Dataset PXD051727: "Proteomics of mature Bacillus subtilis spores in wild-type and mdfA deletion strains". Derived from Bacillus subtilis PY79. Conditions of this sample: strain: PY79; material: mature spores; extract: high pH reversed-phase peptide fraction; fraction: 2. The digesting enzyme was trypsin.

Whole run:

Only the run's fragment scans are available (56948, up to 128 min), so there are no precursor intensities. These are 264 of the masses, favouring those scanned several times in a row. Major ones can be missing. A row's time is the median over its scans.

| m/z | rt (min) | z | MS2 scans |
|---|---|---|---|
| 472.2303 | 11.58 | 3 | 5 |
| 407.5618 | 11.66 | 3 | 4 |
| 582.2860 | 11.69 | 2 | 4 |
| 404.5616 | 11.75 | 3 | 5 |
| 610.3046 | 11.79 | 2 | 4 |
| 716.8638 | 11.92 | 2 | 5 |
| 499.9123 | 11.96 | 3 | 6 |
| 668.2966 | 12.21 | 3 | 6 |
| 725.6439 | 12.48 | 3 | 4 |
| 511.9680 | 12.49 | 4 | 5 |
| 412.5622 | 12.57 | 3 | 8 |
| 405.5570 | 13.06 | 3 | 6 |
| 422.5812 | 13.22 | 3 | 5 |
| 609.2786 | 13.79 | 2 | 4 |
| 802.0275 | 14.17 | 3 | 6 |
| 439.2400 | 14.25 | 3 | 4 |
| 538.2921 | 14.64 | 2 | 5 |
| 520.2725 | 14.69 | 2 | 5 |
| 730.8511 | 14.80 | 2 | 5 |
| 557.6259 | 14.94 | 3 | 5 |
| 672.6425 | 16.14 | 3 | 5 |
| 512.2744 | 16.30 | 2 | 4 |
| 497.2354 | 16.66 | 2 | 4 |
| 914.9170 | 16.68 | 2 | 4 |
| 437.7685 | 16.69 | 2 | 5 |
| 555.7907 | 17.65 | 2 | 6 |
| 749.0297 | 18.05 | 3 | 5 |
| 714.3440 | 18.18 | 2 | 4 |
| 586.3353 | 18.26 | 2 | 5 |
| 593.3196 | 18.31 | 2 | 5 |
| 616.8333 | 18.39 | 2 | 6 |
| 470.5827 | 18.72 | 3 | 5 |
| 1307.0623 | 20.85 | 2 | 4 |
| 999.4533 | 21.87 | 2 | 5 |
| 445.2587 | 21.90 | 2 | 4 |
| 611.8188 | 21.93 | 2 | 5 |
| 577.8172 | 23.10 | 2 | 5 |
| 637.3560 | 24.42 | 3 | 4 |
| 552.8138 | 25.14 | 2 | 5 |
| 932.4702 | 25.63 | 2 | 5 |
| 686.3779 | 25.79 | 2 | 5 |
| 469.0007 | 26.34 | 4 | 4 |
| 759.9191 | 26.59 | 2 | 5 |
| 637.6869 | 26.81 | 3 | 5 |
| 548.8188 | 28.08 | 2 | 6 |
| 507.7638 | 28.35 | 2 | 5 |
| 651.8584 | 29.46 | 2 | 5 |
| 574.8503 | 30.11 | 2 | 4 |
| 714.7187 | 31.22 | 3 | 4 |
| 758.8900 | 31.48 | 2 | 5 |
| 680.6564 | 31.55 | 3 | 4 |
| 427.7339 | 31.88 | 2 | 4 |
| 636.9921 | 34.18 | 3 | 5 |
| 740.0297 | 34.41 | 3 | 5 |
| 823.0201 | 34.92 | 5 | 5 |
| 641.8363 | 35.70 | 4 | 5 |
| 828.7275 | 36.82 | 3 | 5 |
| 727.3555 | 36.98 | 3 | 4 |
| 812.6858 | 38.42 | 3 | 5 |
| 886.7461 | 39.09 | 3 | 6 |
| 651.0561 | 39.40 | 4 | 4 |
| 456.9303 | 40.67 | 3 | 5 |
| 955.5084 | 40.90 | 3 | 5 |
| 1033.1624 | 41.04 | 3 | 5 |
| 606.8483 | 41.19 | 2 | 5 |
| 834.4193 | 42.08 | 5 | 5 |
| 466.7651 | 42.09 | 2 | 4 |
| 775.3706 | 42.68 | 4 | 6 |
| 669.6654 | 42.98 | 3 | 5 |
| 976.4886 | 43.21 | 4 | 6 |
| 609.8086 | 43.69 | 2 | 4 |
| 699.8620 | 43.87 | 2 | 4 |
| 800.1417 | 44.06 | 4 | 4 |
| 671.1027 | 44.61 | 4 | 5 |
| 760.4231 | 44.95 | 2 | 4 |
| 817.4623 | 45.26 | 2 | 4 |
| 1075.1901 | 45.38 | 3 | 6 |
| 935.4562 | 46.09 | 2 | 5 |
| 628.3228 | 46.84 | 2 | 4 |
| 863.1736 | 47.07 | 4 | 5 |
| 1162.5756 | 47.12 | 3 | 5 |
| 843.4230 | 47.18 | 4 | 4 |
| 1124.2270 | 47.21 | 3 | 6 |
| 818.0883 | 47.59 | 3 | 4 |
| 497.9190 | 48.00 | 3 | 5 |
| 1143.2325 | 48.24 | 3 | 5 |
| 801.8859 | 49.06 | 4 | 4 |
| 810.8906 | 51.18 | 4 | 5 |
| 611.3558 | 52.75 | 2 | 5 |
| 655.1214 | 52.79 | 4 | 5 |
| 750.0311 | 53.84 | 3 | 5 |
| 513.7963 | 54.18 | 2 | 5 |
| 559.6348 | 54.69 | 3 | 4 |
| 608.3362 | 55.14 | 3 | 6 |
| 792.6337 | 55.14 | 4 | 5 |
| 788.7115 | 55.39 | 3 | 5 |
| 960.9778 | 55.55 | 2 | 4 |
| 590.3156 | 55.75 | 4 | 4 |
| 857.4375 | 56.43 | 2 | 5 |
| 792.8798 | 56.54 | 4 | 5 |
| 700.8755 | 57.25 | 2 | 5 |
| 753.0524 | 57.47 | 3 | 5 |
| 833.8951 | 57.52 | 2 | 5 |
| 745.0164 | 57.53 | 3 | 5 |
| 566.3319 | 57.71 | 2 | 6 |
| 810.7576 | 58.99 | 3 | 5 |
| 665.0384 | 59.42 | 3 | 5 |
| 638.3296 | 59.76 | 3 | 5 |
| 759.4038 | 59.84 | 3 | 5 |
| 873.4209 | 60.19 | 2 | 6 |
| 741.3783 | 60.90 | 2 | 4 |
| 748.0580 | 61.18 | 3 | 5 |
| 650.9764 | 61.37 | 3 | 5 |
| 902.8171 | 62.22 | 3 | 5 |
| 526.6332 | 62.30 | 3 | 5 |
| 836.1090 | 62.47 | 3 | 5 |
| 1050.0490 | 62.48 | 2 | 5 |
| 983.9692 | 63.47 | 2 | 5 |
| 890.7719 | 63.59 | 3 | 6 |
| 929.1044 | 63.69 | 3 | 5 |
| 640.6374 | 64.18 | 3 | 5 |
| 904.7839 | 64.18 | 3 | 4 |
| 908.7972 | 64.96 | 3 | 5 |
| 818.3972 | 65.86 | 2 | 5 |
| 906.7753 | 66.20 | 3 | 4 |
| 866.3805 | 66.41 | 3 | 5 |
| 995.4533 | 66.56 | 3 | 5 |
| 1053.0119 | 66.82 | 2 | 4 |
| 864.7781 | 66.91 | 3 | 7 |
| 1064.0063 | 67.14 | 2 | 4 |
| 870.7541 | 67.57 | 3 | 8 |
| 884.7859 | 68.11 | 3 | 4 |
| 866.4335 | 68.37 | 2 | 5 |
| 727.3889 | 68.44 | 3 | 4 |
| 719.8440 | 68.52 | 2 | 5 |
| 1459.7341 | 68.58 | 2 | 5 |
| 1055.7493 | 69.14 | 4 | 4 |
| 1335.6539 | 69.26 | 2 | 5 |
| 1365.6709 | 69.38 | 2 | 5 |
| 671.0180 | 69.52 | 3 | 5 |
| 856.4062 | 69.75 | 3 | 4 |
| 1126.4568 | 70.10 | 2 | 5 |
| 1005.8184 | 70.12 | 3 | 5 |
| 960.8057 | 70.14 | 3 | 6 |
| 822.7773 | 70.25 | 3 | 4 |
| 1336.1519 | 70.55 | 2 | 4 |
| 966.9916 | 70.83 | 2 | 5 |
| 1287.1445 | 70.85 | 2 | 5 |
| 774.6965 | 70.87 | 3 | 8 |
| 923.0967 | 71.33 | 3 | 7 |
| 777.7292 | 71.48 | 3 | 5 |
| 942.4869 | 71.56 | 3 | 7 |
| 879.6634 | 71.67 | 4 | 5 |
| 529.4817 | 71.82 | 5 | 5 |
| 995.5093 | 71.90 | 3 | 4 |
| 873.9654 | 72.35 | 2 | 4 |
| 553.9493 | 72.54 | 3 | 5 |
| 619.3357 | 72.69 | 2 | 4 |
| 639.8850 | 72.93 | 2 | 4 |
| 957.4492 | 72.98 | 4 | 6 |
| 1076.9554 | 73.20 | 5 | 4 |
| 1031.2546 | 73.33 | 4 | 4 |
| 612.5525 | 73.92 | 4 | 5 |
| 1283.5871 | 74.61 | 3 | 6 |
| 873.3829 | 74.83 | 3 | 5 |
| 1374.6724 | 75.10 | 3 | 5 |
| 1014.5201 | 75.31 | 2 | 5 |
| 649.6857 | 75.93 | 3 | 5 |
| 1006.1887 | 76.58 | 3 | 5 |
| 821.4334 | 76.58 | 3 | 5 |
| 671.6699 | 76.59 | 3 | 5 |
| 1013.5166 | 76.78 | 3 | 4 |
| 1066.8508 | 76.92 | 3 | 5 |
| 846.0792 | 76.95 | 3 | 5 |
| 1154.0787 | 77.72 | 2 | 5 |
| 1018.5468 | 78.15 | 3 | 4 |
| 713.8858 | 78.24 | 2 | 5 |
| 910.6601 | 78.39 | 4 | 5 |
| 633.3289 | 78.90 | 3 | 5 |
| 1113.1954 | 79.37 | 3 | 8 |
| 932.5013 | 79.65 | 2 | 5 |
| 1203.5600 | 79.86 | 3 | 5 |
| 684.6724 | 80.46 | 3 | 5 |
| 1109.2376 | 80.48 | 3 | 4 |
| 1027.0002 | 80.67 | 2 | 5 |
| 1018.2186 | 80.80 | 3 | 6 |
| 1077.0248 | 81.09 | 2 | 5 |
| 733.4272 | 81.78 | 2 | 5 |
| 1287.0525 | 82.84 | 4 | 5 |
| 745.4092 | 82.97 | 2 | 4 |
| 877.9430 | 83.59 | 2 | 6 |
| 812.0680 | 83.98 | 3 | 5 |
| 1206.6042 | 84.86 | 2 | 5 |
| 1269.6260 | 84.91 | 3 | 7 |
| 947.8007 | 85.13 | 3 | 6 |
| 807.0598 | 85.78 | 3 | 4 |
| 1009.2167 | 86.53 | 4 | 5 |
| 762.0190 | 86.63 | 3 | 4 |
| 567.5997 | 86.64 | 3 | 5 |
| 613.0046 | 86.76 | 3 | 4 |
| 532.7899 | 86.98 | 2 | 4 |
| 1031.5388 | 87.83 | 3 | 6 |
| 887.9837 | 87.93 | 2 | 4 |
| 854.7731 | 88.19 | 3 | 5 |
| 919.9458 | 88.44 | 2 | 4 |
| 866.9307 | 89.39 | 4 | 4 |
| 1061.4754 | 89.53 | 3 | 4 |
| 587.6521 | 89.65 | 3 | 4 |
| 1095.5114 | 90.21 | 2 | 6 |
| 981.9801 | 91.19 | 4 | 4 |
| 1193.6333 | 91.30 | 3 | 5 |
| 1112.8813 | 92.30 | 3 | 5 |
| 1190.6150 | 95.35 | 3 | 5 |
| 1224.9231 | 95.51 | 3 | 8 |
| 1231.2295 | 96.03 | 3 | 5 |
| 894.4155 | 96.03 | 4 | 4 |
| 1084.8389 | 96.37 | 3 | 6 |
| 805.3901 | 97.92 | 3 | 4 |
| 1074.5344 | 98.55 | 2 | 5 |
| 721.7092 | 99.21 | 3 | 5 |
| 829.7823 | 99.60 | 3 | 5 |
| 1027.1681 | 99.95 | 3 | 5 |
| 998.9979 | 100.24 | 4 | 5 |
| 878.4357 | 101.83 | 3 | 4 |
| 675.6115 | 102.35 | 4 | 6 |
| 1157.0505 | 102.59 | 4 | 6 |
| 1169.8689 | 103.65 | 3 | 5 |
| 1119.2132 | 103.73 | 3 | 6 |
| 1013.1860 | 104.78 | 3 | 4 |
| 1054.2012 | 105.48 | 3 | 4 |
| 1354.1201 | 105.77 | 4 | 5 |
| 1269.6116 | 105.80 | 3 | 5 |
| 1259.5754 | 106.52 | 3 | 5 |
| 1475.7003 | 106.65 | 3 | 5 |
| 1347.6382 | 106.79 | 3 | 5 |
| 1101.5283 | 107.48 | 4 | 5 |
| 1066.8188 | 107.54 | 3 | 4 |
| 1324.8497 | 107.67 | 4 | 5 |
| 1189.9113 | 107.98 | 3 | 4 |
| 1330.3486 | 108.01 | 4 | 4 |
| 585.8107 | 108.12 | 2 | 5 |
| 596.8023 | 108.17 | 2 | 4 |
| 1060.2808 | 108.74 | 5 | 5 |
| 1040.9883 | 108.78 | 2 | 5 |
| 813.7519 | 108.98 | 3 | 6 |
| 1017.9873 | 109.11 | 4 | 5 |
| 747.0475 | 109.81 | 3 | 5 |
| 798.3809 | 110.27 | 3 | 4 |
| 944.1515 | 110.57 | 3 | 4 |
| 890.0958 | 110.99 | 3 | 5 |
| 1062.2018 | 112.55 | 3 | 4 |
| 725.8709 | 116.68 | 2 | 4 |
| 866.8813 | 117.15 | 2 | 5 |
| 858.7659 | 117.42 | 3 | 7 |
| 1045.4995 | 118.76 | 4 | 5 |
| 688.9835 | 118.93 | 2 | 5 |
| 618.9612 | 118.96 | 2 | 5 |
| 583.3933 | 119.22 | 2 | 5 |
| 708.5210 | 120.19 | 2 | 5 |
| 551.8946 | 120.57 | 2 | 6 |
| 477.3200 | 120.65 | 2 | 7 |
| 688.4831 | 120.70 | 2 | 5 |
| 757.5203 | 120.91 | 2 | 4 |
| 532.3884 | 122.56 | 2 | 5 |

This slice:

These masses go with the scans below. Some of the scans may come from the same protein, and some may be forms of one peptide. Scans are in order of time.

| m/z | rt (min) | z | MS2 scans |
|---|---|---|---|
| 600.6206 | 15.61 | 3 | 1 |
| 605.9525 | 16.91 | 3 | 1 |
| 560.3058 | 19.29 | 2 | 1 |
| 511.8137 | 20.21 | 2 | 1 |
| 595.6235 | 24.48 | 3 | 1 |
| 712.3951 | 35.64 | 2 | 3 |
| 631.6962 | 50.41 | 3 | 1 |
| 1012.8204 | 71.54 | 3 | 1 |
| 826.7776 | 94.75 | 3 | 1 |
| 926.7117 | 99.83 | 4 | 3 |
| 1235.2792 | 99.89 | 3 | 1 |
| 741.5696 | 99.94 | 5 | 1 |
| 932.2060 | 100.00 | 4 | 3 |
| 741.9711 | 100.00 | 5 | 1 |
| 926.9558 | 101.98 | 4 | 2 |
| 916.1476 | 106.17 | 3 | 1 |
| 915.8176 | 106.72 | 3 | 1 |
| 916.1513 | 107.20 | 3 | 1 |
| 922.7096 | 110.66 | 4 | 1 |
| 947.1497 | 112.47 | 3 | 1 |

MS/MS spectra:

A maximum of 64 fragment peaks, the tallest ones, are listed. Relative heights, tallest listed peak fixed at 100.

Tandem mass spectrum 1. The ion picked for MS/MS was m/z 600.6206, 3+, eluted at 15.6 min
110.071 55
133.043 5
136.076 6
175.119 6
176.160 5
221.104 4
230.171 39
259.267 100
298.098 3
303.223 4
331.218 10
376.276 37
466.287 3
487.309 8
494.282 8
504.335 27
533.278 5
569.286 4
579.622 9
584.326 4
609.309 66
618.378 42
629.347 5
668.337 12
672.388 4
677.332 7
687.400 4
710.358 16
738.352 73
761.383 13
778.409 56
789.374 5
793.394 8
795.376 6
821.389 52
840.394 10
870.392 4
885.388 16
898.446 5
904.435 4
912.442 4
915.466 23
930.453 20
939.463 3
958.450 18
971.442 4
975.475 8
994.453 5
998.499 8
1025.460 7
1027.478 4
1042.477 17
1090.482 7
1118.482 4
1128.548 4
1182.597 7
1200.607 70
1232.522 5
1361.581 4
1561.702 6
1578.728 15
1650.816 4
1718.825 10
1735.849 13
Explained peaks: y1 (376.276); y2 (504.335); y3 (618.378); y4 (778.409); y5 (915.466); b1 (331.218); b2 (494.282); b3 (609.309); b4 (738.352); b5 (885.388); y2-NH3 (487.309); y4-NH3 (761.383); y5-NH3 (898.446); y6-CH4SO (998.499); b5-CH4SO (821.389); b6-CH4SO (958.450); b7-CH4SO (1118.482); b8-CH4SO (1232.522); a1 (303.223); a2 (466.287); a4 (710.358); int. HC(+57.02) (298.098); imm. H (110.071); imm. C(cam) (133.043); imm. Y (136.076); tag ion (230.171)
Proposed peptides: {"(+229.16)-TYDEM(+15.99)HC(+57.02)NQK(+229.16)": 0.99}
From: Stage V sporulation protein AD (spoVAD, P40869)

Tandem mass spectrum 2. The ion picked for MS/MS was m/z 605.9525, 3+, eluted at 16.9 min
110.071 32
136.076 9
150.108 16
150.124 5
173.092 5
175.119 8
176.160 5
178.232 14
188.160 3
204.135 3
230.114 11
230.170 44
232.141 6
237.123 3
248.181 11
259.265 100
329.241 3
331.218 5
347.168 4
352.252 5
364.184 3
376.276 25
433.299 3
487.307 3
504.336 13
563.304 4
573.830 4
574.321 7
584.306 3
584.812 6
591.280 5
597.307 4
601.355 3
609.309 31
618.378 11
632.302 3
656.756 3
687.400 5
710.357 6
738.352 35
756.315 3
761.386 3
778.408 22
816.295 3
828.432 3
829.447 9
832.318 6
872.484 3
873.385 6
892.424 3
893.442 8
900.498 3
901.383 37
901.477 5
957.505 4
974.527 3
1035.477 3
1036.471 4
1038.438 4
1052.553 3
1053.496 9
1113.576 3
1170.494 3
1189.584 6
Relative to scan 1, the neutral mass is about 16.00 Da heavier. Recurring here: that scan's b1, b3, b4, y1, y2, y3 and y4. Moved by the same mass: that scan's b5 to 901.383.
Explained peaks: y1 (376.276); y2 (504.336); y3 (618.378); y4 (778.408); b1 (331.218); b3 (609.309); b4 (738.352); b5 (901.383); b6 (1038.438); b8 2+ (656.756); y2-NH3 (487.307); y3-NH3 (601.355); y4-NH3 (761.386); a4 (710.357); a5 (873.385); imm. H (110.071); imm. Y (136.076); tag ion (230.170)
Proposed peptides: {"(+229.16)-TYDEM(+31.99)HC(+57.02)NQK(+229.16)": 0.90}
From: Stage V sporulation protein AD (spoVAD, P40869)

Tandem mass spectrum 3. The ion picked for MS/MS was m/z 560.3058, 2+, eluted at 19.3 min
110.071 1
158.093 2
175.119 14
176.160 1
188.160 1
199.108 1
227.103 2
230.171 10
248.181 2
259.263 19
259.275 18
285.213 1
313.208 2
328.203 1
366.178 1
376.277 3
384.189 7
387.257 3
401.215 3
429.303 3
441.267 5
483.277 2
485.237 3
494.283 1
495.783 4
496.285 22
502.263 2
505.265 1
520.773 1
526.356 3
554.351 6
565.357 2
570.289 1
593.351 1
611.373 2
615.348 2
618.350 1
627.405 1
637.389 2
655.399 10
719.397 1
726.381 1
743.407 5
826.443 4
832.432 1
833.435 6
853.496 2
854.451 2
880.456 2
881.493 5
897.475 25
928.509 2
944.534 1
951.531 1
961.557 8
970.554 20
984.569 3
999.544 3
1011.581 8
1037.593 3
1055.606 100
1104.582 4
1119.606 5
Explained peaks: y1 (175.119); y3 (401.215); y4 (502.263); y5 (615.348); y6 (743.407); b2 (505.265); b3 (618.350); b4 (719.397); y1-NH3 (158.093); y3-NH3 (384.189); y4-NH3 (485.237); y6-NH3 (726.381); b2-CH4SO (441.267); b3-CH4SO (554.351); b4-CH4SO (655.399); b6-CH4SO (881.493); p (1119.606); tag ion (230.171)
Proposed peptides: {"(+229.16)-M(+15.99)QITPER": 0.90}
From: Pyrrolidone-carboxylate peptidase (pcp, P28618)

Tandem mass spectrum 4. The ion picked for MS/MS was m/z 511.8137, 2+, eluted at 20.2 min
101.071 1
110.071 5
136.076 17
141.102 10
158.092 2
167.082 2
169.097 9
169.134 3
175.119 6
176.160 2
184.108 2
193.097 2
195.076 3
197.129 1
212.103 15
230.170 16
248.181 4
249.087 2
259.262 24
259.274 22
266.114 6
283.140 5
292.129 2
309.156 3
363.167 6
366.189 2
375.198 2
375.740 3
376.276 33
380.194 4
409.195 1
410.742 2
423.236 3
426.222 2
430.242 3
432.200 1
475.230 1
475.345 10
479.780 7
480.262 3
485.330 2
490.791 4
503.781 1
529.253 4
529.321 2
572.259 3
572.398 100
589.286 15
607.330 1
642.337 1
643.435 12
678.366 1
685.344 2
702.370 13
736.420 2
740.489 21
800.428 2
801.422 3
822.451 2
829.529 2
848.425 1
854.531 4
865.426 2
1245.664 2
Explained peaks: y1 (376.276); y2 (475.345); y3 (572.398); y4 (643.435); y5 (740.489); y6 (854.531); b2 (169.097); b3 (283.140); b4 (380.194); b3-NH3 (266.114); b4-NH3 (363.167); a2 (141.102); int. PV-CO (169.134); int. PN-CO (184.108); int. PV (197.129); int. PN (212.103); int. PNP (309.156); tag ion (230.170)
Proposed peptides: {"APNPAPVK(+229.16)": 0.99}
From: 4-hydroxy-tetrahydrodipicolinate synthase (dapA, Q04796)

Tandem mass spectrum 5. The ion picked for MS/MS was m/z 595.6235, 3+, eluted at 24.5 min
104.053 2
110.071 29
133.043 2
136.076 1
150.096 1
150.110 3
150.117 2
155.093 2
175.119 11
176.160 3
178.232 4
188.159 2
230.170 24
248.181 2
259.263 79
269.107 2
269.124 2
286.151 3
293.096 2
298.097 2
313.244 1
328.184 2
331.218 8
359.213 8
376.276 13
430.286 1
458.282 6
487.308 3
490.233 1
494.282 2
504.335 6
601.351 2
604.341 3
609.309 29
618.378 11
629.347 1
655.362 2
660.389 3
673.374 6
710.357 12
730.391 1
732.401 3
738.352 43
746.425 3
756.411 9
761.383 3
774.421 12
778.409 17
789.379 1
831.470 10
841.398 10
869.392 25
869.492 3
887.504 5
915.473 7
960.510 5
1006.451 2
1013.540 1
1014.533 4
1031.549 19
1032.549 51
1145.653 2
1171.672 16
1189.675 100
Explained peaks: y1 (376.276); y2 (504.335); y3 (618.378); y4 (778.409); y5 (915.473); b1 (331.218); b2 (494.282); b3 (609.309); b4 (738.352); b5 (869.392); b6 (1006.451); y2-NH3 (487.308); y3-NH3 (601.351); y4-NH3 (761.383); a4 (710.357); a5 (841.398); imm. M (104.053); imm. H (110.071); imm. C(cam) (133.043); imm. Y (136.076); tag ion (230.170)
Proposed peptides: {"(+229.16)-TYDEMHC(+57.02)NQK(+229.16) at M+1": 0.99}
From: Stage V sporulation protein AD (spoVAD, P40869)

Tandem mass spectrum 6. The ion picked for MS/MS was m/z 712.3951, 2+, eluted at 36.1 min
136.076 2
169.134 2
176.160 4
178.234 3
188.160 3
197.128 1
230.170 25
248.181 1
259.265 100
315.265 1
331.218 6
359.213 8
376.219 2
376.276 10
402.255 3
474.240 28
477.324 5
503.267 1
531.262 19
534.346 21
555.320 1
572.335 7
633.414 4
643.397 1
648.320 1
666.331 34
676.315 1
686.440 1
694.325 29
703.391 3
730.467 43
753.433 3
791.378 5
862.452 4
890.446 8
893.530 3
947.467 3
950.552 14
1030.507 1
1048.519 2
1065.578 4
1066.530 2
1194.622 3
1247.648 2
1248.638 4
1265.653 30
Explained peaks: y1 (376.276); y2 (477.324); y3 (534.346); y4 (633.414); y5 (730.467); y6 (893.530); y7 (950.552); y8 (1065.578); b1 (359.213); b2 (474.240); b3 (531.262); b4 (694.325); b5 (791.378); b6 (890.446); b7 (947.467); b8 (1048.519); b4-H2O (676.315); b8-H2O (1030.507); a1 (331.218); a3 (503.267); a4 (666.331); a6 (862.452); p-H2O 2+ (703.391); int. PV-CO (169.134); int. PV (197.128); imm. Y (136.076); tag ion (230.170)
Proposed peptides: {"(+229.16)-EDGYPVGTK(+229.16)": 0.99}
From: Stage V sporulation protein AD (spoVAD, P40869)

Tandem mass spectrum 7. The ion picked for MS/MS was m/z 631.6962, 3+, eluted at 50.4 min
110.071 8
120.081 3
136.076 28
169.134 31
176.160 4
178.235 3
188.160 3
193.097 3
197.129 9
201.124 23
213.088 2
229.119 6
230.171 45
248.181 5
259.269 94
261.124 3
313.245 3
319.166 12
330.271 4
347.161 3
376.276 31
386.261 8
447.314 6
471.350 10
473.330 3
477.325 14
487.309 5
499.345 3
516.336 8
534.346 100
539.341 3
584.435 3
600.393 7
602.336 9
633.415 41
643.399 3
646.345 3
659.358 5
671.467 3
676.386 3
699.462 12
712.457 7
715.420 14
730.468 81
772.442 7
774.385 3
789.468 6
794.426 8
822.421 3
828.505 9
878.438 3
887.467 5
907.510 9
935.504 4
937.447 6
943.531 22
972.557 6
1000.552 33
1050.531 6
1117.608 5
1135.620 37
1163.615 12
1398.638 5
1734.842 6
Compared with scan 6, the neutral mass is about 469.29 Da heavier. Shared peaks include scan 6's y1, y2, y3, y4 and y5. Shifted by that mass: scan 6's b1 to 828.505 (b5 here), b2 to 943.531 (b6 here), b3 to 1000.552 (b7 here), b4 to 1163.615 (b8 here).
Explained peaks: y1 (376.276); y2 (477.325); y3 (534.346); y4 (633.415); y5 (730.468); b2 (229.119); b4 (699.462); b5 (828.505); b6 (943.531); b7 (1000.552); b8 (1163.615); y3-H2O (516.336); y5-H2O (712.457); a2 (201.124); a4 (671.467); a7 (972.557); a8 (1135.620); int. PV-CO (169.134); int. PV (197.129); int. YP (261.124); int. LK(+229.16) (471.350); int. K(+229.16)E (487.309); int. ILK(+229.16) (584.435); int. LK(+229.16)E (600.393); int. K(+229.16)ED (602.336); int. K(+229.16)EDG (659.358); int. LK(+229.16)ED (715.420); imm. Y (136.076); tag ion (230.171)
Proposed peptides: {"DILK(+229.16)EDGYPVGTK(+229.16)": 0.99}
From: Stage V sporulation protein AD (spoVAD, P40869)

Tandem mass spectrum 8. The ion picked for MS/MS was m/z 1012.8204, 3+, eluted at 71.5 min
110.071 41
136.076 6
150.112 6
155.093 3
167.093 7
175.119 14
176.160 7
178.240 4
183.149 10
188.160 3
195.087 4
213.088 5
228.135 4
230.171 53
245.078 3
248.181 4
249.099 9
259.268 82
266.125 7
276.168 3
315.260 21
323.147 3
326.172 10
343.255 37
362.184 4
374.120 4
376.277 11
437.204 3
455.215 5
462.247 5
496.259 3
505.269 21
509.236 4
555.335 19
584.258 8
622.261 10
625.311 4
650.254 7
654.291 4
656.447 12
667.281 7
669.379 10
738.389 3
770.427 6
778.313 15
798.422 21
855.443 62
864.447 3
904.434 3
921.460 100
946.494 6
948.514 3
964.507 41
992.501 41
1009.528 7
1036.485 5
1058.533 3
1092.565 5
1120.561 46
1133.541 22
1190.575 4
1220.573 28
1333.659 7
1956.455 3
Explained peaks: y1 (175.119); y2 (276.168); y3 (462.247); y4 (625.311); y8 (921.460); y9 (1036.485); y10 (1133.541); y11 (1220.573); y12 (1333.659); b1 (343.255); b3 (555.335); b4 (669.379); b5 (798.422); b6 (855.443); b7 (992.501); b8 (1120.561); y8-NH3 (904.434); a1 (315.260); a5 (770.427); a7 (964.507); a8 (1092.565); int. GH-CO (167.093); int. GH (195.087); int. PD (213.088); int. DE (245.078); int. HQ (266.125); int. GHQ (323.147); int. PID (326.172); int. DEE (374.120); int. PIDE (455.215); int. PDGPAA (509.236); int. PIDEE (584.258); int. PDNEGH (650.254); imm. H (110.071); imm. Y (136.076); tag ion (230.171)
Proposed peptides: {"(+229.16)-IPDNEGHQPIDEEISPDGPAAYWTR": 0.99}
From: Pyrrolidone-carboxylate peptidase (pcp, P28618)

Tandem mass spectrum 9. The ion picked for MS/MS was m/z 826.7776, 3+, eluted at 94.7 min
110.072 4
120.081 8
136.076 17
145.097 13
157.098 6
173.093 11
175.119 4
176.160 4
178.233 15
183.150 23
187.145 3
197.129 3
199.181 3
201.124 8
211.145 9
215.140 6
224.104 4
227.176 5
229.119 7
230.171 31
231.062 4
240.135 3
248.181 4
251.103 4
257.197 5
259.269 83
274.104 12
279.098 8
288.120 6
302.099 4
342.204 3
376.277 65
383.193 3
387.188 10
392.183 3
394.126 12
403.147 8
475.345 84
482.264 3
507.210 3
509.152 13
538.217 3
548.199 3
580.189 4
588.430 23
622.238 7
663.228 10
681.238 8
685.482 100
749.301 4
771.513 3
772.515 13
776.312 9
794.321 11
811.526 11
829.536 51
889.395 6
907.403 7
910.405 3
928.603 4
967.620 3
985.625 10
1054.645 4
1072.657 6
Explained peaks: y1 (376.277); y2 (475.345); y3 (588.430); y4 (685.482); y5 (772.515); y6 (829.536); y7 (928.603); y8 (985.625); y9 (1072.657); b2 (173.093); b3 (288.120); b4 (403.147); b6 (681.238); b7 (794.321); b8 (907.403); y6-H2O (811.526); y8-H2O (967.620); y9-H2O (1054.645); b5-H2O (548.199); b6-H2O (663.228); b7-H2O (776.312); b8-H2O (889.395); a2 (145.097); int. GV (157.098); int. PI-CO (183.150); int. LT-CO (187.145); int. LT-H2O (197.129); int. LI-CO (199.181); int. LS (201.124); int. PI (211.145); int. LT (215.140); int. LI (227.176); int. DL (229.119); int. DD (231.062); int. DY-CO (251.103); int. TGD (274.104); int. DY (279.098); int. ADD (302.099); int. DLI (342.204); int. LTGD (387.188); int. YDL (392.183); int. DDY (394.126); int. DYDL (507.210); int. DDYD (509.152); imm. Y (136.076); tag ion (230.171)
Proposed peptides: {"TADDYDLILTGDLSGVGSPIVK(+229.16)": 0.99}
From: Stage V sporulation protein AD (spoVAD, P40869)

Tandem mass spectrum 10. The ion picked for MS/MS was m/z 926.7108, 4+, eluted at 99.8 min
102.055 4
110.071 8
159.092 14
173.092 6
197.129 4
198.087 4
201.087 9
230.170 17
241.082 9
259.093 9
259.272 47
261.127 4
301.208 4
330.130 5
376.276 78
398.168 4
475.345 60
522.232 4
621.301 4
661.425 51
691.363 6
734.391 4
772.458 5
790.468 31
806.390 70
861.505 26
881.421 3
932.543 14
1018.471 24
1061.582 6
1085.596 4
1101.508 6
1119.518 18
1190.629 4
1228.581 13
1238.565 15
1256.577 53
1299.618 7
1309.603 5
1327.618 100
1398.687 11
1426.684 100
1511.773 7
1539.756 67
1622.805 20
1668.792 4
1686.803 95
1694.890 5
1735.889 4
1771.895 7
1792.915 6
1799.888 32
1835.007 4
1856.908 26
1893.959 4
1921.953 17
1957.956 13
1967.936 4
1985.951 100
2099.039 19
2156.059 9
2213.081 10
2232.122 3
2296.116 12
Explained peaks: y1 (376.276); y2 (475.345); y3 (661.425); y4 (790.468); y5 (861.505); y6 (932.543); y7 (1061.582); y8 (1190.629); b1 (301.208); b4 (691.363); b5 (806.390); b7 (1018.471); b8 (1119.518); b9 (1256.577); b10 (1327.618); b11 (1426.684); b12 (1539.756); b13 (1686.803); b14 (1799.888); b15 (1856.908); b16 (1985.951); b17 (2099.039); b18 (2156.059); b19 (2213.081); y4-H2O (772.458); b8-H2O (1101.508); b9-H2O (1238.565); b10-H2O (1309.603); b13-CH4SO (1622.805); b13-H2O (1668.792); b14-CH4SO (1735.889); b15-CH4SO (1792.915); b16-CH4SO (1921.953); b16-H2O (1967.936); b20-H2O (2296.116); a9 (1228.581); a10 (1299.618); a11 (1398.687); a12 (1511.773); a14 (1771.895); a16 (1957.956); int. TA (173.092); int. AE (201.087); int. EE-H2O (241.082); int. EE (259.093); int. IM(+15.99) (261.127); int. AEE (330.130); int. PDTHA (522.232); int. PDTHAV (621.301); imm. E (102.055); imm. H (110.071); imm. W (159.092); tag ion (230.170)
Proposed peptides: {"(+229.16)-AFNEDPDTHAVIM(+15.99)IGEIGGTAEEEAAEWVK(+229.16)": 0.99}
From: Succinate--CoA ligase [ADP-forming] subunit alpha (sucD, P80865)

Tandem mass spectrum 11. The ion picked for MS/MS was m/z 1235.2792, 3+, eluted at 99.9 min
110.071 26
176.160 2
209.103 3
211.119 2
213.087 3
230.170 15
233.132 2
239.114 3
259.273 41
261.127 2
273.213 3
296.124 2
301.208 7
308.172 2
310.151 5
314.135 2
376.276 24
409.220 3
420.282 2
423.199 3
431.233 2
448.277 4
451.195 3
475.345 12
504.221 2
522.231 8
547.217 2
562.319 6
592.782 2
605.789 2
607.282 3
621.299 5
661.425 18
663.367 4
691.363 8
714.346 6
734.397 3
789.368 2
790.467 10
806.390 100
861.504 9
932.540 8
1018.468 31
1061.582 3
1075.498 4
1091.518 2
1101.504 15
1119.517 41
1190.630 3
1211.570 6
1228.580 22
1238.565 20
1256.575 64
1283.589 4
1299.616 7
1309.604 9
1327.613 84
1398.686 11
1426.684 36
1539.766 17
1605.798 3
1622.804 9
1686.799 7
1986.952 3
Same neutral mass as scan 10, in a different charge state and at about the same time. Shared peaks include that scan's y1, y2, y3, y4, y5, y6, y7 and y8.
Explained peaks: y1 (376.276); y2 (475.345); y3 (661.425); y4 (790.467); y5 (861.504); y6 (932.540); y7 (1061.582); y8 (1190.630); y13 (1605.798); b1 (301.208); b2 (448.277); b3 (562.319); b4 (691.363); b5 (806.390); b7 (1018.468); b8 (1119.517); b9 (1256.575); b10 (1327.613); b11 (1426.684); b12 (1539.766); b13 (1686.799); b5-NH3 (789.368); b8-H2O (1101.504); b9-H2O (1238.565); b10-H2O (1309.604); b13-CH4SO (1622.804); a1 (273.213); a2 (420.282); a4 (663.367); a8 (1091.518); a9 (1228.580); a10 (1299.616); a11 (1398.686); int. HA (209.103); int. TH-CO (211.119); int. DP (213.087); int. IM(+15.99)-CO (233.132); int. TH (239.114); int. IM(+15.99) (261.127); int. PDT-H2O (296.124); int. HAV (308.172); int. THA (310.151); int. PDT (314.135); int. THAV (409.220); int. AVIM(+15.99) (431.233); int. PDTH (451.195); int. PDTHA (522.231); int. PDTHAV (621.299); imm. H (110.071); tag ion (230.170)
Proposed peptides: {"(+229.16)-AFNEDPDTHAVIM(+15.99)IGEIGGTAEEEAAEWVK(+229.16)": 0.99}
From: Succinate--CoA ligase [ADP-forming] subunit alpha (sucD, P80865)

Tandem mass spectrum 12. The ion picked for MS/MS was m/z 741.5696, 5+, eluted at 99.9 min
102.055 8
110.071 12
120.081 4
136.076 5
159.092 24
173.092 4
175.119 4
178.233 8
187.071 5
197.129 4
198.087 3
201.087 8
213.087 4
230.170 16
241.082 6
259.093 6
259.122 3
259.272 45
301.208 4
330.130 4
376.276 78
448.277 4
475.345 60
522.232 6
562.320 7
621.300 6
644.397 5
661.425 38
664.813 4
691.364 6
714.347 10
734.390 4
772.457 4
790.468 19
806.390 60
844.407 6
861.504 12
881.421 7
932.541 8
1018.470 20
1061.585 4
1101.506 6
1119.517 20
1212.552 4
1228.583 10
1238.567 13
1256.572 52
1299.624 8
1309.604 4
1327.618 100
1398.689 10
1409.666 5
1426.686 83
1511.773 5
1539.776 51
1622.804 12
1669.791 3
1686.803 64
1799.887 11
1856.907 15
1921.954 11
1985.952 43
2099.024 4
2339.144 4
Same neutral mass as scan 10, in a different charge state and at about the same time. Shared peaks include scan 10's b17, y1, y2, y3, y4, y5, y6 and y7.
Explained peaks: y1 (376.276); y2 (475.345); y3 (661.425); y4 (790.468); y5 (861.504); y6 (932.541); y7 (1061.585); b1 (301.208); b2 (448.277); b3 (562.320); b4 (691.364); b5 (806.390); b7 (1018.470); b8 (1119.517); b9 (1256.572); b10 (1327.618); b11 (1426.686); b12 (1539.776); b13 (1686.803); b14 (1799.887); b15 (1856.907); b16 (1985.952); b17 (2099.024); y3-NH3 (644.397); y4-H2O (772.457); b8-H2O (1101.506); b9-H2O (1238.567); b10-H2O (1309.604); b11-NH3 (1409.666); b13-CH4SO (1622.804); b16-CH4SO (1921.954); a9 (1228.583); a10 (1299.624); a11 (1398.689); a12 (1511.773); int. TA (173.092); int. GE (187.071); int. AE (201.087); int. DP (213.087); int. EE-H2O (241.082); int. EE (259.093); int. AEE (330.130); int. PDTHA (522.232); int. PDTHAV (621.300); imm. E (102.055); imm. H (110.071); imm. F (120.081); imm. W (159.092); tag ion (230.170)
Proposed peptides: {"(+229.16)-AFNEDPDTHAVIM(+15.99)IGEIGGTAEEEAAEWVK(+229.16)": 0.99}
From: Succinate--CoA ligase [ADP-forming] subunit alpha (sucD, P80865)

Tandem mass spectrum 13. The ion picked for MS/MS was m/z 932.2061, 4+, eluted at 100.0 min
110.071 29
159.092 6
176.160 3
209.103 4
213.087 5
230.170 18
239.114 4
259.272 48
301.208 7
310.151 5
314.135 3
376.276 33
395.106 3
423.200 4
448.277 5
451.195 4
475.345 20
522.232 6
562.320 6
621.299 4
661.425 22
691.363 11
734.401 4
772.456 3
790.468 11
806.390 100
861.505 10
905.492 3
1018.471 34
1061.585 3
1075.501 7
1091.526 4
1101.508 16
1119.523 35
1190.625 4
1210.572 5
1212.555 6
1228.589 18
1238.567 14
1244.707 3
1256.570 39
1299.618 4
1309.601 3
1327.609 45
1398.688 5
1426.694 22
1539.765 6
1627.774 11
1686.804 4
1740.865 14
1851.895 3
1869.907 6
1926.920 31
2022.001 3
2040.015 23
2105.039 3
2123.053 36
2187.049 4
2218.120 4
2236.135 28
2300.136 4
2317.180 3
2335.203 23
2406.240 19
Compared with scan 11, the neutral mass is about 21.98 Da heavier. The peaks in common include scan 11's b13, y1, y2, y3, y4, y5, y7 and y8. Moved by the same mass: scan 11's y13 to 1627.774.
Explained peaks: y1 (376.276); y2 (475.345); y3 (661.425); y4 (790.468); y5 (861.505); y7 (1061.585); y8 (1190.625); y13 (1627.774); y14 (1740.865); y15 (1869.907); y16 (1926.920); y17 (2040.015); y18 (2187.049); y19 (2300.136); b1 (301.208); b2 (448.277); b3 (562.320); b4 (691.363); b5 (806.390); b7 (1018.471); b8 (1119.523); b9 (1256.570); b10 (1327.609); b11 (1426.694); b12 (1539.765); b13 (1686.804); y4-H2O (772.456); y15-H2O (1851.895); y17-H2O (2022.001); y18-CH4SO (2123.053); y19-CH4SO (2236.135); y20-CH4SO (2335.203); y21-CH4SO (2406.240); b8-H2O (1101.508); b9-H2O (1238.567); b10-H2O (1309.601); a8 (1091.526); a9 (1228.589); a10 (1299.618); a11 (1398.688); int. HA (209.103); int. DP (213.087); int. TH (239.114); int. THA (310.151); int. PDT (314.135); int. PDTH (451.195); int. PDTHA (522.232); int. PDTHAV (621.299); imm. H (110.071); imm. W (159.092); tag ion (230.170)
Proposed peptides: {"(+229.16)-AFNEDPDTHAVIM(+15.99)IGEIGGTAEEEAAEWVK(+229.16) + a sodium ion in place of a proton (+21.982 Da) (site open)": 0.90}
From: Succinate--CoA ligase [ADP-forming] subunit alpha (sucD, P80865)

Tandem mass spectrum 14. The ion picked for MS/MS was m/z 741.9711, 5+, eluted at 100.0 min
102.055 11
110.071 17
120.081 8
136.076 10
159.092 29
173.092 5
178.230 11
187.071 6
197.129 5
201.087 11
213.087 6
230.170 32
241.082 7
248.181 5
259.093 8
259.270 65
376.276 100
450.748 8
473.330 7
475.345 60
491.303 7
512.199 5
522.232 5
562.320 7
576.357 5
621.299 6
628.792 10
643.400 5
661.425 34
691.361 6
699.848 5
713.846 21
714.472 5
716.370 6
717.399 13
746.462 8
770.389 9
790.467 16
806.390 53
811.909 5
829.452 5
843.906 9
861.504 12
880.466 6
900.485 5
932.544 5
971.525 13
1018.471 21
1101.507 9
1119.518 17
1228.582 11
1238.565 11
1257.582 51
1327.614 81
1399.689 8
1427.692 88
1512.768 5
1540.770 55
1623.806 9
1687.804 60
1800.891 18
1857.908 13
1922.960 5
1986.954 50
Explained peaks: y1 (376.276); y2 (475.345); y3 (661.425); y4 (790.467); y5 (861.504); y6 (932.544); b3 (562.320); b4 (691.361); b5 (806.390); b7 (1018.471); b8 (1119.518); b9 2+ (628.792); b10 (1327.614); b11 2+ (713.846); b12 2+ (770.389); b13 2+ (843.906); b8-H2O (1101.507); b9-H2O (1238.565); int. TA (173.092); int. GE (187.071); int. AE (201.087); int. DP (213.087); int. EE-H2O (241.082); int. EE (259.093); int. PDTHA (522.232); int. PDTHAV (621.299); imm. E (102.055); imm. H (110.071); imm. F (120.081); imm. W (159.092); tag ion (230.170)
Proposed peptides: {"(+229.16)-AFNEDPDTHAVIM(+15.99)IGEIGGTAEEEAAEWVK(+229.16) at M+2": 0.99}
From: Succinate--CoA ligase [ADP-forming] subunit alpha (sucD, P80865)

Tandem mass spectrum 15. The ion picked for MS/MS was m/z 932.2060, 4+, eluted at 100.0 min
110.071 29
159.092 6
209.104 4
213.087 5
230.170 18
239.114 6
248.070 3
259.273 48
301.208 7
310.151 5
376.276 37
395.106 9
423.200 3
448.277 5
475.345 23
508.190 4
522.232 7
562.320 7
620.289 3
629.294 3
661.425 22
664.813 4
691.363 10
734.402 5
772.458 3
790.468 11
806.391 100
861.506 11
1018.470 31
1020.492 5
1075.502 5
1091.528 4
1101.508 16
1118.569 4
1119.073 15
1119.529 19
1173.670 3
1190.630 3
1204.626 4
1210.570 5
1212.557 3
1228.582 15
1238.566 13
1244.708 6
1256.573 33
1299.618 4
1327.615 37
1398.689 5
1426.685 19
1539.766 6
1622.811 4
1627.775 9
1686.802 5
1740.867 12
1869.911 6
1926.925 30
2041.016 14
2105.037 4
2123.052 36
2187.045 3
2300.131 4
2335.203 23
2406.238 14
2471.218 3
The same precursor as scan 13 and at about the same time. Recurring here: scan 13's y5, y8, y13, y14, y15, y16, y18 and y19.
Explained peaks: y1 (376.276); y2 (475.345); y3 (661.425); y4 (790.468); y5 (861.506); y8 (1190.630); y13 (1627.775); y14 (1740.867); y15 (1869.911); y16 (1926.925); y18 (2187.045); y19 (2300.131); b1 (301.208); b2 (448.277); b3 (562.320); b4 (691.363); b5 (806.391); b7 (1018.470); b8 (1119.529); b9 (1256.573); b10 (1327.615); b11 (1426.685); b12 (1539.766); b13 (1686.802); y4-H2O (772.458); y18-CH4SO (2123.052); y20-CH4SO (2335.203); y21-CH4SO (2406.238); b8-H2O (1101.508); b9-H2O (1238.566); b13-CH4SO (1622.811); a8 (1091.528); a9 (1228.582); a10 (1299.618); a11 (1398.689); int. HA (209.104); int. DP (213.087); int. TH (239.114); int. THA (310.151); int. PDTHA (522.232); imm. H (110.071); imm. W (159.092); tag ion (230.170)
Proposed peptides: {"(+229.16)-AFNEDPDTHAVIM(+15.99)IGEIGGTAEEEAAEWVK(+229.16) with a sodium ion in place of a proton (+21.982 Da) (unlocalised)": 0.90}
From: Succinate--CoA ligase [ADP-forming] subunit alpha (sucD, P80865)

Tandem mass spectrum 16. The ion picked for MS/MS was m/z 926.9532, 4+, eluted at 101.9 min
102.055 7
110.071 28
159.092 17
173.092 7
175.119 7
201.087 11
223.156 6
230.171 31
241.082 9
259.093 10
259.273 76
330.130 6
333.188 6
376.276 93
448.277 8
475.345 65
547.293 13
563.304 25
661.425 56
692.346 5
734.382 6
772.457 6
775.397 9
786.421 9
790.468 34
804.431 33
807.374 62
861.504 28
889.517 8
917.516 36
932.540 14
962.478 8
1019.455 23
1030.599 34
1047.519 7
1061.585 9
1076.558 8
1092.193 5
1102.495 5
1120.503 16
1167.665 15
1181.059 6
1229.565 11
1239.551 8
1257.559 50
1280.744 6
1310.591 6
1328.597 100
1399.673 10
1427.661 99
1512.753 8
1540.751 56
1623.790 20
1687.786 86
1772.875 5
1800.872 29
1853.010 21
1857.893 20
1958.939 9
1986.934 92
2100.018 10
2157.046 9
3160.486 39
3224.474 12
Compared with scan 11, the neutral mass is about 0.97 Da heavier. Recurring here: scan 11's b2, y1, y2, y3, y4, y5, y6 and y7. Moved by the same mass: scan 11's b4 to 692.346, b5 to 807.374, b7 to 1019.455, b8 to 1120.503, b9 to 1257.559.
Explained peaks: y1 (376.276); y2 (475.345); y3 (661.425); y4 (790.468); y5 (861.504); y6 (932.540); y7 (1061.585); b2 (448.277); b3 (563.304); b4 (692.346); b5 (807.374); b7 (1019.455); b8 (1120.503); b9 (1257.559); b10 (1328.597); b11 (1427.661); b12 (1540.751); b13 (1687.786); b14 (1800.872); b15 (1857.893); b16 (1986.934); b17 (2100.018); b18 (2157.046); y4-H2O (772.457); b8-H2O (1102.495); b9-H2O (1239.551); b10-H2O (1310.591); b13-CH4SO (1623.790); a9 (1229.565); a11 (1399.673); a12 (1512.753); a14 (1772.875); a16 (1958.939); int. TA (173.092); int. AE (201.087); int. EE-H2O (241.082); int. EE (259.093); int. AEE (330.130); imm. E (102.055); imm. H (110.071); imm. W (159.092); tag ion (230.171)
Proposed peptides: {"(+229.16)-AFN(+0.98)EDPDTHAVIM(+15.99)IGEIGGTAEEEAAEWVK(+229.16)": 0.99}
From: Succinate--CoA ligase [ADP-forming] subunit alpha (sucD, P80865)

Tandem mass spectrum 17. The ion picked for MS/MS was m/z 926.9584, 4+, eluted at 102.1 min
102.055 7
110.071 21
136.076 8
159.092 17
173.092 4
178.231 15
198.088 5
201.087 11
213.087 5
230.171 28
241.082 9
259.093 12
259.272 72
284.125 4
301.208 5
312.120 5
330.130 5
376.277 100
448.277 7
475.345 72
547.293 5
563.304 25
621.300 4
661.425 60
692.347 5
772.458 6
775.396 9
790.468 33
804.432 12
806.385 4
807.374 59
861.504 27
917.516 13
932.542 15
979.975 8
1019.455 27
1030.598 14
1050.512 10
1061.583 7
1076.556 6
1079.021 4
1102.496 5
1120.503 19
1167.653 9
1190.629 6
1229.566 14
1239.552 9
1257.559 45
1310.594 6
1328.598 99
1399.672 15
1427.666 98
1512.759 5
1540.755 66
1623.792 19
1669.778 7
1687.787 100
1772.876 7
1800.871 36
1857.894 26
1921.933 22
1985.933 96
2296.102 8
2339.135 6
Same precursor as scan 16 and at about the same time. Recurring here: that scan's b15, y1, y2, y3, y4, y5, y6 and y7.
Explained peaks: y1 (376.277); y2 (475.345); y3 (661.425); y4 (790.468); y5 (861.504); y6 (932.542); y7 (1061.583); y8 (1190.629); b1 (301.208); b2 (448.277); b3 (563.304); b4 (692.347); b5 (807.374); b7 (1019.455); b8 (1120.503); b9 (1257.559); b10 (1328.598); b11 (1427.666); b12 (1540.755); b13 (1687.787); b14 (1800.871); b15 (1857.894); b17 2+ (1050.512); b18 2+ (1079.021); y4-H2O (772.458); b8-H2O (1102.496); b9-H2O (1239.552); b10-H2O (1310.594); b13-CH4SO (1623.792); b13-H2O (1669.778); a9 (1229.566); a11 (1399.672); a12 (1512.759); a14 (1772.876); int. TA (173.092); int. AE (201.087); int. DP (213.087); int. EE-H2O (241.082); int. EE (259.093); int. AEE-H2O (312.120); int. AEE (330.130); int. PDTHAV (621.300); imm. E (102.055); imm. H (110.071); imm. W (159.092); tag ion (230.171)
Proposed peptides: {"(+229.16)-AFN(+0.98)EDPDTHAVIM(+15.99)IGEIGGTAEEEAAEWVK(+229.16)": 0.99}
From: Succinate--CoA ligase [ADP-forming] subunit alpha (sucD, P80865)

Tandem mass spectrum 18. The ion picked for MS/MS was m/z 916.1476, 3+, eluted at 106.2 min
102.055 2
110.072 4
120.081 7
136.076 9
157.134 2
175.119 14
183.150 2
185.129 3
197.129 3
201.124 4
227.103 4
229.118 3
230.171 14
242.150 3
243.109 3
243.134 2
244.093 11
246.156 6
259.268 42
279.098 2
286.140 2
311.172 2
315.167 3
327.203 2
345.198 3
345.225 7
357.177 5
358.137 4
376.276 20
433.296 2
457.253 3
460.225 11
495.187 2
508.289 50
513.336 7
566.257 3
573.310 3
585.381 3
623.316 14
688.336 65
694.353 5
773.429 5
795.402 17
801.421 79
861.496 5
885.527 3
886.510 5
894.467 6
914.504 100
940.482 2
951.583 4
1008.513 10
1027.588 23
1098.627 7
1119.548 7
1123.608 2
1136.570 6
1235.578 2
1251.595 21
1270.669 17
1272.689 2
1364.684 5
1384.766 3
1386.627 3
Explained peaks: y1 (175.119); y2 (246.156); y3 (345.225); y4 (508.289); y5 (623.316); y6 (694.353); y7 (795.402); y8 (894.467); y9 (1008.513); y10 (1136.570); b1 (345.198); b2 (460.225); b3 (573.310); b4 (688.336); b5 (801.421); b6 (914.504); b7 (1027.588); b8 (1098.627); b10 (1270.669); y10-NH3 (1119.548); a5 (773.429); a6 (886.510); int. LA-CO (157.134); int. LA (185.129); int. VT (201.124); int. DI (229.118); int. LAG (242.150); int. NQ (243.109); int. AGD (244.093); int. N(+0.98)Y (279.098); int. GDL (286.140); int. NVT (315.167); int. LAGD (357.177); imm. Y (136.076); tag ion (230.171)
Proposed peptides: {"(+229.16)-DDIDLLLAGDLLNQNVTAN(+0.98)YVAR": 0.90}
From: Stage V sporulation protein AD (spoVAD, P40869)

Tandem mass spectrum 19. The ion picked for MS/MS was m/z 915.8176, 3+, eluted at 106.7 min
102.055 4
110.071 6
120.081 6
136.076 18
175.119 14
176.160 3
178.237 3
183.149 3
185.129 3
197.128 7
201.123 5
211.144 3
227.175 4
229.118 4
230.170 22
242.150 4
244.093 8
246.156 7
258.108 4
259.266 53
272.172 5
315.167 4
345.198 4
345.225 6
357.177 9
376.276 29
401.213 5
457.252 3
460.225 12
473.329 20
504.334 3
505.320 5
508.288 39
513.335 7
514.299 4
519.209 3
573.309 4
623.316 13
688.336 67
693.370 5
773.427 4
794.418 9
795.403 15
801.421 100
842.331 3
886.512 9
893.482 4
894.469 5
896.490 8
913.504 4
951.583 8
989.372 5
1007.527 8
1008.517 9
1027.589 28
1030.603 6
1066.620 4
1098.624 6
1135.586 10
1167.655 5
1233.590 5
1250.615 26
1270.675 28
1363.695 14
Relative to scan 18, this peptide measures about 0.99 Da lighter. The peaks in common include scan 18's b5, b7, b8, b10, y1, y2, y3 and y4. Moved by the same mass: scan 18's y6 to 693.370, y7 to 794.418, y8 to 893.482, y9 to 1007.527, y10 to 1135.586.
Explained peaks: y1 (175.119); y2 (246.156); y3 (345.225); y4 (508.288); y6 (693.370); y7 (794.418); y8 (893.482); y9 (1007.527); y10 (1135.586); b1 (345.198); b2 (460.225); b3 (573.309); b4 (688.336); b5 (801.421); b7 (1027.589); b8 (1098.624); b10 (1270.675); b6-H2O (896.490); a5 (773.427); int. LA (185.129); int. VT (201.123); int. LL (227.175); int. DI (229.118); int. LAG (242.150); int. AGD (244.093); int. NVT (315.167); int. LAGD (357.177); imm. Y (136.076); tag ion (230.170)
Proposed peptides: {"(+229.16)-DDIDLLLAGDLLNQNVTANYVAR": 0.90}
From: Stage V sporulation protein AD (spoVAD, P40869)

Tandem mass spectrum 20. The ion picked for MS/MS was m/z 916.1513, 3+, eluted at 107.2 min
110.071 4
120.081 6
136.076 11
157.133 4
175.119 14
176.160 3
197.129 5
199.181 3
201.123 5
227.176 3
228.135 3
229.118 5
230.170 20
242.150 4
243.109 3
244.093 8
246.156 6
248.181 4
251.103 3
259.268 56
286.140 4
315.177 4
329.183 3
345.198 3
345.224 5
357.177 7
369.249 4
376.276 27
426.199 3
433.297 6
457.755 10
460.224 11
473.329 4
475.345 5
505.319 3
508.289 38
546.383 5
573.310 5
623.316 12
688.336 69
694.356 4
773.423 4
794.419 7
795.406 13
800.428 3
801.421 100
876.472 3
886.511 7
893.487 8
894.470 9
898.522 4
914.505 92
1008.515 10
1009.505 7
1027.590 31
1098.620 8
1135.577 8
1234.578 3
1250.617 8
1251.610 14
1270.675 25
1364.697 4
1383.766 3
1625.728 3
The same precursor as scan 18. Shared peaks include scan 18's y2, y3, y4, y5, y6, y7, y8 and y9.
Explained peaks: y1 (175.119); y2 (246.156); y3 (345.224); y4 (508.289); y5 (623.316); y6 (694.356); y7 (795.406); y8 (894.470); y9 (1008.515); y11 (1250.617); b1 (345.198); b2 (460.224); b3 (573.310); b4 (688.336); b5 (801.421); b6 (914.505); b7 (1027.590); b8 (1098.620); b10 (1270.675); b11 (1383.766); a5 (773.423); a6 (886.511); int. LL-CO (199.181); int. VT (201.123); int. LL (227.176); int. LN (228.135); int. DI (229.118); int. LAG (242.150); int. NQ (243.109); int. AGD (244.093); int. GDL (286.140); int. LAGD (357.177); imm. Y (136.076); tag ion (230.170)
Proposed peptides: {"(+229.16)-DDIDLLLAGDLLNQNVTAN(+0.98)YVAR": 0.99}
From: Stage V sporulation protein AD (spoVAD, P40869)

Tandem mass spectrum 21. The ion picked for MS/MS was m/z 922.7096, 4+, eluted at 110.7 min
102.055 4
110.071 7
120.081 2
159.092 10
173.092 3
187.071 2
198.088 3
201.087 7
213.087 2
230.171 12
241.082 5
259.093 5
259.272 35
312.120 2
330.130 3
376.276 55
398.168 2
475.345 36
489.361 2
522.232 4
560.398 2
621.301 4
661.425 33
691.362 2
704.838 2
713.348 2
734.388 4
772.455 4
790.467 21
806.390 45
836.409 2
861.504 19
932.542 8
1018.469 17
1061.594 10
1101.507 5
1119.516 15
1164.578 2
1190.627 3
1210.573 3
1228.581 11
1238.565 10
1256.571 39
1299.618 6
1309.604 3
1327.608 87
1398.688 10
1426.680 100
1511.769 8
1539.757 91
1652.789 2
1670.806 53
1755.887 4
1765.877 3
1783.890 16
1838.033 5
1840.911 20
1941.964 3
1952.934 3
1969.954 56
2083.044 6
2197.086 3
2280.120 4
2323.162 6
Relative to scan 12, this peptide measures about 16.00 Da lighter. Recurring here: that scan's b11, b12, y1, y2, y3, y4, y5 and y6. Shifted by that mass: that scan's b13 to 1670.806, b14 to 1783.890, b15 to 1840.911, b16 to 1969.954, b17 to 2083.044.
Explained peaks: y1 (376.276); y2 (475.345); y3 (661.425); y4 (790.467); y5 (861.504); y6 (932.542); y8 (1190.627); b4 (691.362); b5 (806.390); b7 (1018.469); b8 (1119.516); b9 (1256.571); b10 (1327.608); b11 (1426.680); b12 (1539.757); b13 (1670.806); b14 (1783.890); b15 (1840.911); b16 (1969.954); b17 (2083.044); b19 (2197.086); y4-H2O (772.455); b8-H2O (1101.507); b9-H2O (1238.565); b10-H2O (1309.604); b11-H2O 2+ (704.838); b13-H2O (1652.789); b14-H2O (1765.877); b16-NH3 (1952.934); b20-H2O (2280.120); a9 (1228.581); a10 (1299.618); a11 (1398.688); a12 (1511.769); a14 (1755.887); a16 (1941.964); int. TA (173.092); int. GE (187.071); int. AE (201.087); int. DP (213.087); int. EE-H2O (241.082); int. EE (259.093); int. AEE-H2O (312.120); int. AEE (330.130); int. PDTHA (522.232); int. PDTHAV (621.301); imm. E (102.055); imm. H (110.071); imm. F (120.081); imm. W (159.092); tag ion (230.171)
Proposed peptides: {"(+229.16)-AFNEDPDTHAVIMIGEIGGTAEEEAAEWVK(+229.16)": 0.99}
From: Succinate--CoA ligase [ADP-forming] subunit alpha (sucD, P80865)

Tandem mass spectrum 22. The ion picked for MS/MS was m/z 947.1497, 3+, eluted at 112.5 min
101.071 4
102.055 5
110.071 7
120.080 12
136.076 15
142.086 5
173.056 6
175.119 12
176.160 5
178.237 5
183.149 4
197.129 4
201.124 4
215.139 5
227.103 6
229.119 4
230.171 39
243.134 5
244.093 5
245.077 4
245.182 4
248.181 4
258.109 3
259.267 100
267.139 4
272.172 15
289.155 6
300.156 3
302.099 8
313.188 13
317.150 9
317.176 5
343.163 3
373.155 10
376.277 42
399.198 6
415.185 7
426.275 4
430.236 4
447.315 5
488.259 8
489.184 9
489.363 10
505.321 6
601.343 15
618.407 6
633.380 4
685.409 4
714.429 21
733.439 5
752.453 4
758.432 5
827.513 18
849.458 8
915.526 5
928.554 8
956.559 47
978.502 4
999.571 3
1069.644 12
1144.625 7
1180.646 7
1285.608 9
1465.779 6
Explained peaks: y1 (376.277); y2 (505.321); y3 (633.380); y5 (849.458); y6 (978.502); y8 (1285.608); b2 (488.259); b3 (601.343); b4 (714.429); b5 (827.513); b6 (956.559); b7 (1069.644); int. PM(+15.99)Q (373.155); imm. Q (101.071); imm. E (102.055); imm. F (120.080); tag ion (230.171)
Proposed peptides: {"(+229.16)-EEILLEIPM(+15.99)QIFC(+57.02)ESEQEK(+229.16)": 0.90}
From: Uncharacterized protein YlbN (ylbN, O34445)

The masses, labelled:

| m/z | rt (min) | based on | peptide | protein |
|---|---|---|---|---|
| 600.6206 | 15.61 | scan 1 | (+229.16)-TYDEM(+15.99)HC(+57.02)NQK(+229.16) | spoVAD |
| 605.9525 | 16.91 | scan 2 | (+229.16)-TYDEM(+31.99)HC(+57.02)NQK(+229.16) | spoVAD |
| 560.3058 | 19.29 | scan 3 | (+229.16)-M(+15.99)QITPER | pcp |
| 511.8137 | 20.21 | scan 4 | APNPAPVK(+229.16) | dapA |
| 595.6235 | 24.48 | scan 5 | (+229.16)-TYDEMHC(+57.02)NQK(+229.16) at M+1 | spoVAD |
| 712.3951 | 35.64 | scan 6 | (+229.16)-EDGYPVGTK(+229.16) | spoVAD |
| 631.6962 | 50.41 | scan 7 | DILK(+229.16)EDGYPVGTK(+229.16) | spoVAD |
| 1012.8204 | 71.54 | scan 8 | (+229.16)-IPDNEGHQPIDEEISPDGPAAYWTR | pcp |
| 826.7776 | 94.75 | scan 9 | TADDYDLILTGDLSGVGSPIVK(+229.16) | spoVAD |
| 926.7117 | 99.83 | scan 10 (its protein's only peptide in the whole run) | (+229.16)-AFNEDPDTHAVIM(+15.99)IGEIGGTAEEEAAEWVK(+229.16) | sucD (rests on one peptide) |
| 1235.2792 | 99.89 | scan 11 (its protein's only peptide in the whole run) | (+229.16)-AFNEDPDTHAVIM(+15.99)IGEIGGTAEEEAAEWVK(+229.16) | sucD (rests on one peptide) |
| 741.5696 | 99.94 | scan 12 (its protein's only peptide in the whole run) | (+229.16)-AFNEDPDTHAVIM(+15.99)IGEIGGTAEEEAAEWVK(+229.16) | sucD (rests on one peptide) |
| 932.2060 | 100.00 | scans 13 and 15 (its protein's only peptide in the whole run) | (+229.16)-AFNEDPDTHAVIM(+15.99)IGEIGGTAEEEAAEWVK(+229.16) with a sodium ion in place of a proton (+21.982 Da); the site is not settled | sucD (rests on one peptide) |
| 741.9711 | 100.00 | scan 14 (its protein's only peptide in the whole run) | (+229.16)-AFNEDPDTHAVIM(+15.99)IGEIGGTAEEEAAEWVK(+229.16) at M+2 | sucD (rests on one peptide) |
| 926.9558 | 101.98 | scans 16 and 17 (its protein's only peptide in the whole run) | (+229.16)-AFN(+0.98)EDPDTHAVIM(+15.99)IGEIGGTAEEEAAEWVK(+229.16) | sucD (rests on one peptide) |
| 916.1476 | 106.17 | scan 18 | (+229.16)-DDIDLLLAGDLLNQNVTAN(+0.98)YVAR | spoVAD |
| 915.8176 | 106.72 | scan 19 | (+229.16)-DDIDLLLAGDLLNQNVTANYVAR | spoVAD |
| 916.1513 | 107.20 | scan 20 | (+229.16)-DDIDLLLAGDLLNQNVTAN(+0.98)YVAR | spoVAD |
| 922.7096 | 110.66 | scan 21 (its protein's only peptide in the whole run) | (+229.16)-AFNEDPDTHAVIMIGEIGGTAEEEAAEWVK(+229.16) | sucD (rests on one peptide) |
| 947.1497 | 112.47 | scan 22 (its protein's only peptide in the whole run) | (+229.16)-EEILLEIPM(+15.99)QIFC(+57.02)ESEQEK(+229.16) | ylbN (rests on one peptide) |

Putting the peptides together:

- Scans 1, 2, 5, 6, 7, 9, 18, 19 and 20: 5 peptides of Stage V sporulation protein AD (spoVAD, P40869). These scans cover residues 40-49, 75-97 and 223-257 of its 338 residues.
- Scans 3 and 8: 2 peptides of Pyrrolidone-carboxylate peptidase (pcp, P28618). These scans cover residues 76-82 and 92-116 of its 215 residues.